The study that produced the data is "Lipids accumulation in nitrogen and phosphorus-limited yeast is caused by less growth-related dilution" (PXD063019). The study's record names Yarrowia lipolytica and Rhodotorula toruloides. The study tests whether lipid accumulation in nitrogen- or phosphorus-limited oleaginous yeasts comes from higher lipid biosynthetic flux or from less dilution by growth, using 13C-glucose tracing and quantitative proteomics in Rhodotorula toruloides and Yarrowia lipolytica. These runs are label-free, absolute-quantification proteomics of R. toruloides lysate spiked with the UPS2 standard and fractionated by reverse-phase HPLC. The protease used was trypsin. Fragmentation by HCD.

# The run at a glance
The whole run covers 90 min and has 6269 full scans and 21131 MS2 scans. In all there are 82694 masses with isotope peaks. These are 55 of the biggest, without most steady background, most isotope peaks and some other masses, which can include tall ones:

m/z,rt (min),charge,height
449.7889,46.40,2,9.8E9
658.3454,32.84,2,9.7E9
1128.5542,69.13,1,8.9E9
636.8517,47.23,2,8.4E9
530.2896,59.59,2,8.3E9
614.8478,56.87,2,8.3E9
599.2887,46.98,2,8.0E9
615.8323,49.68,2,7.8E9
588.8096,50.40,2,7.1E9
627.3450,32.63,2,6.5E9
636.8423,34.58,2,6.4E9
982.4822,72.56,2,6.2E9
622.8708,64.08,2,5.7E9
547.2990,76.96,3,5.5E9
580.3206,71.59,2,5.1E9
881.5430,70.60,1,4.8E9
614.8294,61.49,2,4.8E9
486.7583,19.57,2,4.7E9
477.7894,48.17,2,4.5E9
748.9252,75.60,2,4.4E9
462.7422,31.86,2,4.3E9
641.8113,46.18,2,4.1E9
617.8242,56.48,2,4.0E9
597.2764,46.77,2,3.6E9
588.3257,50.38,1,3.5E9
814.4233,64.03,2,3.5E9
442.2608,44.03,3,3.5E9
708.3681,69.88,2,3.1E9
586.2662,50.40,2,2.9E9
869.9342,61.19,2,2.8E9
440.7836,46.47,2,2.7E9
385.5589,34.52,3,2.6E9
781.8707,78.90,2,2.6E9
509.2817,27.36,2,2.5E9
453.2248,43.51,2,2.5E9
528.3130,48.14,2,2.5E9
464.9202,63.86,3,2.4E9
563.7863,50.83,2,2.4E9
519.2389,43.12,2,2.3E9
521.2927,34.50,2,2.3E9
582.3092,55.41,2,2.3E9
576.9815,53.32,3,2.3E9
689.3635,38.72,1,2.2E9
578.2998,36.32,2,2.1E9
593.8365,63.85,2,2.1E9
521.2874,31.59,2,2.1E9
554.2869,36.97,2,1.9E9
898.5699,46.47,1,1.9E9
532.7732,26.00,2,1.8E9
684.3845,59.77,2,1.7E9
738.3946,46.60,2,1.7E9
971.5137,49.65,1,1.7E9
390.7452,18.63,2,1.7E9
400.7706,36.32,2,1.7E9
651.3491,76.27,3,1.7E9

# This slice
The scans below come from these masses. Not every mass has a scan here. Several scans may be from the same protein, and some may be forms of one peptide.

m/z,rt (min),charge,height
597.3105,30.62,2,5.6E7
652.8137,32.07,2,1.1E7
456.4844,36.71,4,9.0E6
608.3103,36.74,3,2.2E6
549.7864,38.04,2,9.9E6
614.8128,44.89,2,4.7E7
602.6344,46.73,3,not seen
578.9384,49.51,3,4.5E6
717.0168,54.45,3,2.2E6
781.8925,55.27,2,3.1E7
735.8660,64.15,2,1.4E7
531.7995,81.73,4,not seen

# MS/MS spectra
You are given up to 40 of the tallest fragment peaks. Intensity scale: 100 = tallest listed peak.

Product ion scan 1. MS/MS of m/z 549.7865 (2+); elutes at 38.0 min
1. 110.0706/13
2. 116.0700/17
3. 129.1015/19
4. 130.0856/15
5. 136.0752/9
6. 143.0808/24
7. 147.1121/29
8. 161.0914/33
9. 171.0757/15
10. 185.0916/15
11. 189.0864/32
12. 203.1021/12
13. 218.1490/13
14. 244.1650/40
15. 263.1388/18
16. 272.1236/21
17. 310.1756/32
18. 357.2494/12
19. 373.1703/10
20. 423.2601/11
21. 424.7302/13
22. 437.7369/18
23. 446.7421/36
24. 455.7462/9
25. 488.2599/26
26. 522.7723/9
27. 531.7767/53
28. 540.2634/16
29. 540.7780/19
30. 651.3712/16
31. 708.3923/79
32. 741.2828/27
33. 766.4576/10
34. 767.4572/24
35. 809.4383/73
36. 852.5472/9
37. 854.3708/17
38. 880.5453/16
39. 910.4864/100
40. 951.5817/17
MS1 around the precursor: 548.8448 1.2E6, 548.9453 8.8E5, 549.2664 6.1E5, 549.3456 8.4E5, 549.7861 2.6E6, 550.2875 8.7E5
Match: STTTTVFVDK (prob. 85%)
Source protein: Uncharacterized protein (YALI1_C33254g, A0A1D8NCJ2, Yarrowia lipolytica)
Fragment annotation: 129.1015 -> y1-H2O, 130.0856 -> y1-NH3, 147.1121 -> y1, 161.0914 -> a2, 171.0757 -> b2-H2O, 185.0916 -> int(TT-H2O), 189.0864 -> b2, 203.1021 -> int(TT), 272.1236 -> b3-H2O, 373.1703 -> b4-H2O, 446.7421 -> y8-H2O^2, 455.7462 -> y8^2, 540.7780 -> parent-H2O^2, 708.3923 -> y6, 809.4383 -> y7, 910.4864 -> y8

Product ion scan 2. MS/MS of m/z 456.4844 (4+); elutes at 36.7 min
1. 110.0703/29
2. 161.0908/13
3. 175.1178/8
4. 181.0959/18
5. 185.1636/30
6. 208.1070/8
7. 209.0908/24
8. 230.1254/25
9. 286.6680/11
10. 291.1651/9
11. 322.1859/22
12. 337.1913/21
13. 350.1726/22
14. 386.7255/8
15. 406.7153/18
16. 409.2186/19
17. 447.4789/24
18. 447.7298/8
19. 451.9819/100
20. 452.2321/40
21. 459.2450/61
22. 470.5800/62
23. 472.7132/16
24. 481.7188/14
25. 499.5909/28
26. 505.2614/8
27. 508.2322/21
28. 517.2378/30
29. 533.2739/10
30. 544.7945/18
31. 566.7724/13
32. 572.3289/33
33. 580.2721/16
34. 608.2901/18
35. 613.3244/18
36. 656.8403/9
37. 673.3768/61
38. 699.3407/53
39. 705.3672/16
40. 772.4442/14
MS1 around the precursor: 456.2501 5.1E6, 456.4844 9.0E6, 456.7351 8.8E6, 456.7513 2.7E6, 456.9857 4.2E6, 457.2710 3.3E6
Match: QPTSPSHGSTAVTLHFR (prob. 99%)
Source protein: FYVE zinc finger-domain containing protein (AAT19DRAFT_14687, A0A2T0A8J8)
Fragment annotation: 110.0703 -> immonium H, 175.1178 -> y1, 208.1070 -> b2-H2O, 209.0908 -> b2-NH3, 230.1254 -> y3^2, 286.6680 -> y4^2, 322.1859 -> y2, 337.1913 -> y5^2, 386.7255 -> y6^2, 409.2186 -> y11^3, 451.9819 -> parent-H2O^4, 452.2321 -> parent-NH3^4, 459.2450 -> y3, 470.5800 -> y13^3, 481.7188 -> b10-H2O^2, 499.5909 -> y14^3, 517.2378 -> b11-H2O^2, 533.2739 -> y15^3, 544.7945 -> y10^2, 566.7724 -> b12-H2O^2, 572.3289 -> y4, 580.2721 -> b6-H2O, 613.3244 -> y11^2, 656.8403 -> y12^2, 673.3768 -> y5, 705.3672 -> y13^2, 772.4442 -> y6

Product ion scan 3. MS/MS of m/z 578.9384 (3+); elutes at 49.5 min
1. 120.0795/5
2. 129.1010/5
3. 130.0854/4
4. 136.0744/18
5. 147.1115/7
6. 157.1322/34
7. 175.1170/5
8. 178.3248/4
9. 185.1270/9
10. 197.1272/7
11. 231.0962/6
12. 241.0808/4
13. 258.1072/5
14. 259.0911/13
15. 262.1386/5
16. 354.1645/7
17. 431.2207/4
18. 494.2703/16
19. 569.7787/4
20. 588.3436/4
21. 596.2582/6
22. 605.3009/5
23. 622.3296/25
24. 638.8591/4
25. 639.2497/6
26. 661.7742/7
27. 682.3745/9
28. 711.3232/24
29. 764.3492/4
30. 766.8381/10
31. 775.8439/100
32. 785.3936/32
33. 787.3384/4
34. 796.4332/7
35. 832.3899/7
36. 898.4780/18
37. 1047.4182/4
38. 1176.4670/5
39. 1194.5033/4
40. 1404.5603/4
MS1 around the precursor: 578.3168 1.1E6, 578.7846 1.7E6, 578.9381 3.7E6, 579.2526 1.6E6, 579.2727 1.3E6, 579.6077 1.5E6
Match: ALEARPSMDMEELDK (prob. 99%)
Source protein: DUF4211 domain-containing protein (FGENESH: predicted gene_12.77, A0A0K3CS93)
Fragment annotation: 129.1010 -> y1-H2O, 130.0854 -> y1-NH3, 147.1115 -> y1, 157.1322 -> a2, 185.1270 -> b2, 231.0962 -> int(EE-CO), 241.0808 -> int(EE-H2O), 259.0911 -> int(EE), 262.1386 -> y2, 711.3232 -> y12^2, 764.3492 -> y6, 766.8381 -> y13-H2O^2, 775.8439 -> y13^2, 832.3899 -> y14^2, 1194.5033 -> y10

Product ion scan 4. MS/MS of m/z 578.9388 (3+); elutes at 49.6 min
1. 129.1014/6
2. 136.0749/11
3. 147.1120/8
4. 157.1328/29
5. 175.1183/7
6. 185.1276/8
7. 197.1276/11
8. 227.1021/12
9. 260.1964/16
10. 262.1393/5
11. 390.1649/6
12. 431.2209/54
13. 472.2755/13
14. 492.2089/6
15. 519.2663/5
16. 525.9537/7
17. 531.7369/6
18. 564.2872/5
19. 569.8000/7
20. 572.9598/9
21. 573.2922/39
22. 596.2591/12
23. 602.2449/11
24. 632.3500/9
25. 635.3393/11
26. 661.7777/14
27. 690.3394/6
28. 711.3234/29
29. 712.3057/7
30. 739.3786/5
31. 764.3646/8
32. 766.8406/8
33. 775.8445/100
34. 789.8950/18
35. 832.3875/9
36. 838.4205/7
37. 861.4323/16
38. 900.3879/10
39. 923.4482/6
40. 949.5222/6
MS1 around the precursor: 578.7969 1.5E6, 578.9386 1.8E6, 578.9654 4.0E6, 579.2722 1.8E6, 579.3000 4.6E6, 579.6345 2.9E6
Same precursor as scan 3 and at about the same time. The peaks in common include that scan's b2, y1, y2, y12^2, y13^2 and y14^2.
Match: ALEARPSMDMEELDK (prob. 90%)
Source protein: DUF4211 domain-containing protein (FGENESH: predicted gene_12.77, A0A0K3CS93)
Fragment annotation: 129.1014 -> y1-H2O, 147.1120 -> y1, 157.1328 -> a2, 185.1276 -> b2, 262.1393 -> y2, 711.3234 -> y12^2, 766.8406 -> y13-H2O^2, 775.8445 -> y13^2, 832.3875 -> y14^2, 838.4205 -> b8-H2O

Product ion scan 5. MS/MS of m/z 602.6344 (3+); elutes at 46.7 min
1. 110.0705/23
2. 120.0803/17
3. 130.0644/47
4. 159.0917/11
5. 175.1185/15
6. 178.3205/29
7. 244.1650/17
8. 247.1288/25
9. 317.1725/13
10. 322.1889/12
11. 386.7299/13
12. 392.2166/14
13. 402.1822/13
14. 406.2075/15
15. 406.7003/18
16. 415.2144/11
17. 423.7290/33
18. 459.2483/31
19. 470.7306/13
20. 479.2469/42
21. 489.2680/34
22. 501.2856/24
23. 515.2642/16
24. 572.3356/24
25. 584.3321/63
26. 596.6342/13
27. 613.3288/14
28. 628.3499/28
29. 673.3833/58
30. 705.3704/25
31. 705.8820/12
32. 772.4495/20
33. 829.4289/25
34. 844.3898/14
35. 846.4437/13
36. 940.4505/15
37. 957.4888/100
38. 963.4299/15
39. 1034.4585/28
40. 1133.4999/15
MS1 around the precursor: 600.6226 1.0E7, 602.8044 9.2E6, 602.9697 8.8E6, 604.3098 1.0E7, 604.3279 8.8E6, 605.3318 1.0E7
Compared with scan 2, this peptide measures about 17.03 Da lighter. Recurring here: scan 2's y2, y3, y4, y5, y6, y6^2, y11^2 and y13^2.
Match: [-17.0265]-QPTSPSHGSTAVTLHFR (prob. 99%)
Source protein: FYVE zinc finger-domain containing protein (AAT19DRAFT_14687, A0A2T0A8J8)
Fragment annotation: 110.0705 -> immonium H, 120.0803 -> immonium F, 175.1185 -> y1, 322.1889 -> y2, 386.7299 -> y6^2, 459.2483 -> y3, 572.3356 -> y4, 596.6342 -> parent-H2O^3, 613.3288 -> y11^2, 673.3833 -> y5, 705.3704 -> y13^2, 772.4495 -> y6, 963.4299 -> b10, 1034.4585 -> b11

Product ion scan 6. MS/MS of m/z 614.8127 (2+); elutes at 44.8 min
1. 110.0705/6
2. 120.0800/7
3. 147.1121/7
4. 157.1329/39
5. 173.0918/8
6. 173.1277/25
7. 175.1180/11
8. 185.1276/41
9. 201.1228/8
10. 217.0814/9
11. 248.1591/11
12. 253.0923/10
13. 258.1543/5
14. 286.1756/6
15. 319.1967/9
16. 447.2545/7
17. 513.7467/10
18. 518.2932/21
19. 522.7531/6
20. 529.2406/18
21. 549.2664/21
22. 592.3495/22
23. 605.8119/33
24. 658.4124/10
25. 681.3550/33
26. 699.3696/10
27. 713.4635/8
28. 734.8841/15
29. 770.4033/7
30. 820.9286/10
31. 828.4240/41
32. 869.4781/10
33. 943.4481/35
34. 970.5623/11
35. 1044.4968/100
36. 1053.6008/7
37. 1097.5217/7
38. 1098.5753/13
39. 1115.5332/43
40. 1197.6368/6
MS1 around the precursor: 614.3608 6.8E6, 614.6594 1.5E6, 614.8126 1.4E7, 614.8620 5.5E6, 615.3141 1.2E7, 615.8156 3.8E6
Match: IATDFYAQATK (prob. 99%)
Source protein: Uncharacterized protein (FGENESH: predicted gene_17.24, A0A0K3CS32)
Fragment annotation: 120.0800 -> immonium F, 147.1121 -> y1, 157.1329 -> a2, 173.0918 -> int(AT), 185.1276 -> b2, 217.0814 -> int(TD), 248.1591 -> y2, 286.1756 -> b3, 319.1967 -> y3, 447.2545 -> y4, 513.7467 -> y9-H2O^2, 518.2932 -> y5, 522.7531 -> y9^2, 549.2664 -> y10-H2O^2, 605.8119 -> parent-H2O^2, 681.3550 -> y6, 828.4240 -> y7, 943.4481 -> y8, 1044.4968 -> y9, 1097.5217 -> y10-H2O, 1115.5332 -> y10

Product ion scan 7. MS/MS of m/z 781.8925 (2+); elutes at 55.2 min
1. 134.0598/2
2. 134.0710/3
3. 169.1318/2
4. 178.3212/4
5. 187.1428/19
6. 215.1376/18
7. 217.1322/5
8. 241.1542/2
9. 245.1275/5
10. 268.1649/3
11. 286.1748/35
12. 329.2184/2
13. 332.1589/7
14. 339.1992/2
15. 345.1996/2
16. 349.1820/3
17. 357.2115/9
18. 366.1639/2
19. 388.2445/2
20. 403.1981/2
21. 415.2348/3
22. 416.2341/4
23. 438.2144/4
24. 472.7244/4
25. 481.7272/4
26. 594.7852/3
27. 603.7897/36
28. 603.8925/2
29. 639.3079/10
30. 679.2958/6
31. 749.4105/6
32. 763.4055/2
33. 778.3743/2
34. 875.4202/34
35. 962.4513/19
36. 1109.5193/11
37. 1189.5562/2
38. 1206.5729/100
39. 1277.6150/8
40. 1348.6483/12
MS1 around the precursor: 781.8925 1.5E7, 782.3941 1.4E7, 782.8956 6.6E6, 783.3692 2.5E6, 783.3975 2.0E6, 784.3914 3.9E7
Match: TLAAPFSPVSQDSSR (prob. 99%)
Source protein: FYVE zinc finger-domain containing protein (AAT19DRAFT_14687, A0A2T0A8J8)
Fragment annotation: 187.1428 -> a2, 215.1376 -> b2, 245.1275 -> y2-NH3, 268.1649 -> b3-H2O, 286.1748 -> b3, 329.2184 -> a4, 332.1589 -> y3-NH3, 339.1992 -> b4-H2O, 349.1820 -> y3, 357.2115 -> b4, 403.1981 -> int(APFS), 438.2144 -> y8^2, 472.7244 -> y9-H2O^2, 481.7272 -> y9^2, 594.7852 -> y11-H2O^2, 603.7897 -> y11^2, 639.3079 -> y12^2, 679.2958 -> y6, 778.3743 -> y7, 875.4202 -> y8, 962.4513 -> y9, 1109.5193 -> y10, 1189.5562 -> y11-NH3, 1206.5729 -> y11, 1277.6150 -> y12, 1348.6483 -> y13

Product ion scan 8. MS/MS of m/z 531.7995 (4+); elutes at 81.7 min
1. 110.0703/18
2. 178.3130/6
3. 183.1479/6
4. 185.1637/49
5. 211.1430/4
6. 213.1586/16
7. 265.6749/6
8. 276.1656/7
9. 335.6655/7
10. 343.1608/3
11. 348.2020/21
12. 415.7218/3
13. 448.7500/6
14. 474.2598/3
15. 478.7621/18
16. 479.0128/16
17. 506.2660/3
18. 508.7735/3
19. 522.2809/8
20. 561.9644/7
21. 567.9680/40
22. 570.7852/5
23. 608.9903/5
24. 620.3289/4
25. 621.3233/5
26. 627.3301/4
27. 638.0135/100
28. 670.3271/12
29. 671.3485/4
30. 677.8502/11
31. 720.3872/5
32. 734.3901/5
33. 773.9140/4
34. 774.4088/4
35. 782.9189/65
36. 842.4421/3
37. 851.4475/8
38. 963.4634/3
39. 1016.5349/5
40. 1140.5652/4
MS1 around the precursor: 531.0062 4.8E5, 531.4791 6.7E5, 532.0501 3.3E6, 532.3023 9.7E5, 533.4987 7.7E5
Match: LVPLHPLTIEDILHQETR (prob. 99%)
Source protein: RHTO0S01e14334g1_1 (RHTO0S_01e14334g, A0A061AEW0)
Fragment annotation: 110.0703 -> immonium H, 183.1479 -> int(PL-CO), 185.1637 -> a2, 211.1430 -> int(PL), 213.1586 -> b2, 276.1656 -> y2, 335.6655 -> y5^2, 348.2020 -> int(PLH), 448.7500 -> y7^2, 478.7621 -> y16^4, 479.0128 -> y16^4 M+1, 506.2660 -> y8^2, 522.2809 -> y13^3, 567.9680 -> y14^3, 570.7852 -> y9^2, 627.3301 -> y10^2, 638.0135 -> y16^3, 670.3271 -> y5, 677.8502 -> y11^2, 734.3901 -> y12^2, 773.9140 -> y13-H2O^2, 774.4088 -> y13-NH3^2, 782.9189 -> y13^2, 842.4421 -> y14-H2O^2, 851.4475 -> y14^2, 1140.5652 -> y9

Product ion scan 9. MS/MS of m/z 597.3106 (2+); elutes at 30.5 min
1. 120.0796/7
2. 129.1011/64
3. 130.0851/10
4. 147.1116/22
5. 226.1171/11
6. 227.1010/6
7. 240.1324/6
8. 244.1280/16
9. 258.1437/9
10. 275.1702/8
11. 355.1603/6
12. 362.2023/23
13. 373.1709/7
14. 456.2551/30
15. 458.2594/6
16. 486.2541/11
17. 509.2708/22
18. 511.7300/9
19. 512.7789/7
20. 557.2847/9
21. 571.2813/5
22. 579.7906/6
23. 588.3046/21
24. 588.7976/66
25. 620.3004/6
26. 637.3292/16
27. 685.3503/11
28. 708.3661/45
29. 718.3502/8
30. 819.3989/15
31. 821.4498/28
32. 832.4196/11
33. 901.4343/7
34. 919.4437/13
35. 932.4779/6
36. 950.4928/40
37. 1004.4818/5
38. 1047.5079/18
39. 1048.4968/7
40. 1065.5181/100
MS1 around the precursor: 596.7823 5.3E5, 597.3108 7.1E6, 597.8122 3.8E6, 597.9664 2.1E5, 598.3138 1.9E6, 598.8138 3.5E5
Match: KDELAQFSQK (prob. 99%)
Source protein: Uncharacterized protein (FGENESH: predicted gene_17.24, A0A0K3CS32)
Fragment annotation: 120.0796 -> immonium F, 129.1011 -> y1-H2O, 130.0851 -> y1-NH3, 147.1116 -> y1, 226.1171 -> b2-H2O, 227.1010 -> b2-NH3, 244.1280 -> b2, 258.1437 -> y2-NH3, 275.1702 -> y2, 355.1603 -> b3-H2O, 362.2023 -> y3, 373.1709 -> b3, 458.2594 -> a4, 486.2541 -> b4, 509.2708 -> y4, 588.3046 -> parent-H2O^2, 588.7976 -> parent-NH3^2, 620.3004 -> y5-NH3, 637.3292 -> y5, 685.3503 -> b6, 708.3661 -> y6, 821.4498 -> y7, 832.4196 -> b7, 901.4343 -> b8-H2O, 919.4437 -> b8, 932.4779 -> y8-H2O, 950.4928 -> y8, 1047.5079 -> b9, 1048.4968 -> y9-NH3, 1065.5181 -> y9

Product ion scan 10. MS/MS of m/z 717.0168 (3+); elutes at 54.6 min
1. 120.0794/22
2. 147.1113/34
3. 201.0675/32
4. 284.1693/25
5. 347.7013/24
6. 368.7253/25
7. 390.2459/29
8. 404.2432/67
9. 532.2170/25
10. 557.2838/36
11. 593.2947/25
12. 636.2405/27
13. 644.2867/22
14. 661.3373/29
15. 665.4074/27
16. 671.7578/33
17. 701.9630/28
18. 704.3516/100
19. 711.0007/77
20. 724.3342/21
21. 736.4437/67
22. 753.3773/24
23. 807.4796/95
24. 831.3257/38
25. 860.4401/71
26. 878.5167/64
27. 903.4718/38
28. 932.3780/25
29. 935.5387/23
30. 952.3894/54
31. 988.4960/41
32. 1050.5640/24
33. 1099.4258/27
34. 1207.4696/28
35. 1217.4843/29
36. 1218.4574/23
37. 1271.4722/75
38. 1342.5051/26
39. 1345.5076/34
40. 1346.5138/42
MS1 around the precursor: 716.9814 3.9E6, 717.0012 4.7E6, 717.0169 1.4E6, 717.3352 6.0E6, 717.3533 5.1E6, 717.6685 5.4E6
Match: DLFMHPSPPHSPSLAATESK (prob. 60%)
Source protein: FYVE zinc finger-domain containing protein (AAT19DRAFT_14687, A0A2T0A8J8), if the peptide is right
Fragment annotation: 120.0794 -> immonium F, 147.1113 -> y1, 644.2867 -> b5, 661.3373 -> y13^2, 753.3773 -> y15^2, 903.4718 -> y9

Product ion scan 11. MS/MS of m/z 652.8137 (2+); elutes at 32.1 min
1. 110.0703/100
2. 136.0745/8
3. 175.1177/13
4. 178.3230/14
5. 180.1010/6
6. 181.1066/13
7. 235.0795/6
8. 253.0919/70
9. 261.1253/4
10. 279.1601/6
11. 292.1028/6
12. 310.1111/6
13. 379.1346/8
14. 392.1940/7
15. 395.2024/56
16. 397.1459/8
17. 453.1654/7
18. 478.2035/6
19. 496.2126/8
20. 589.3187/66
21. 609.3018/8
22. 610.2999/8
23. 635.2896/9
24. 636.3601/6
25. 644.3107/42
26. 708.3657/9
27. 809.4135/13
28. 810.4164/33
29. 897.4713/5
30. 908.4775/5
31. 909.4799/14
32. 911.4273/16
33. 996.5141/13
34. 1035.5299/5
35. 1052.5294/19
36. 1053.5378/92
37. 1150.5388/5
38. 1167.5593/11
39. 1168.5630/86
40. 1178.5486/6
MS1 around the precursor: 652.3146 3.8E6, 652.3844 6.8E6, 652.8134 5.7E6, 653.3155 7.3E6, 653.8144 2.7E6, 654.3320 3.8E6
Match: HDGSVTVVDYGR (prob. 99%)
Source protein: BY PROTMAP: gi|647403223|emb|CDR49365.1| RHTO0S26e00276g1_1 [Rhodosporidium toruloides] (FGENESH: predicted gene_4.141, A0A0K3C9R7)
Fragment annotation: 110.0703 -> immonium H, 136.0745 -> immonium Y, 175.1177 -> y1, 235.0795 -> b2-H2O, 253.0919 -> b2, 292.1028 -> b3-H2O, 310.1111 -> b3, 379.1346 -> b4-H2O, 395.2024 -> y3, 397.1459 -> b4, 478.2035 -> b5-H2O, 496.2126 -> b5, 609.3018 -> y5, 708.3657 -> y6, 809.4135 -> y7, 908.4775 -> y8, 1052.5294 -> y10, 1150.5388 -> y11-NH3, 1167.5593 -> y11

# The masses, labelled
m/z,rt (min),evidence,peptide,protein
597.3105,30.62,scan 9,KDELAQFSQK,Uncharacterized protein (A0A0K3CS32)
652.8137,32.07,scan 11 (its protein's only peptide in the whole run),HDGSVTVVDYGR,BY PROTMAP: gi|647403223|emb|CDR49365.1| RHTO0S26e00276g1_1 [Rhodosporidium toruloides] (A0A0K3C9R7) (rests on one peptide)
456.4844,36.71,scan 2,QPTSPSHGSTAVTLHFR,FYVE zinc finger-domain containing protein (A0A2T0A8J8)
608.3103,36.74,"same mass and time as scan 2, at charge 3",QPTSPSHGSTAVTLHFR,FYVE zinc finger-domain containing protein (A0A2T0A8J8)
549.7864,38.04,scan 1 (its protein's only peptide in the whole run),STTTTVFVDK,Uncharacterized protein (A0A1D8NCJ2) (rests on one peptide)
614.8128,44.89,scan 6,IATDFYAQATK,Uncharacterized protein (A0A0K3CS32)
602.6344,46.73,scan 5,[-17.0265]-QPTSPSHGSTAVTLHFR,FYVE zinc finger-domain containing protein (A0A2T0A8J8)
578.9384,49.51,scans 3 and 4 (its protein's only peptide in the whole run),ALEARPSMDMEELDK,DUF4211 domain-containing protein (A0A0K3CS93) (rests on one peptide)
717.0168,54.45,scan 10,DLFMHPSPPHSPSLAATESK (uncertain),"FYVE zinc finger-domain containing protein (A0A2T0A8J8), if the peptide is right"
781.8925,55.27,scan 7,TLAAPFSPVSQDSSR,FYVE zinc finger-domain containing protein (A0A2T0A8J8)
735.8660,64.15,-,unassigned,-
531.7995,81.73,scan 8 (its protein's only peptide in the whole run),LVPLHPLTIEDILHQETR,RHTO0S01e14334g1_1 (A0A061AEW0) (rests on one peptide)

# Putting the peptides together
- Scans 2, 5 and 7: 2 peptides of FYVE zinc finger-domain containing protein (AAT19DRAFT_14687, A0A2T0A8J8). These scans cover residues 8-24 and 116-130 of its 529 residues. Scan 10 may belong here too.
- Scans 6 and 9: 2 peptides of Uncharacterized protein (FGENESH: predicted gene_17.24, A0A0K3CS32). These scans cover residues 225-235 and 258-267 of its 443 residues.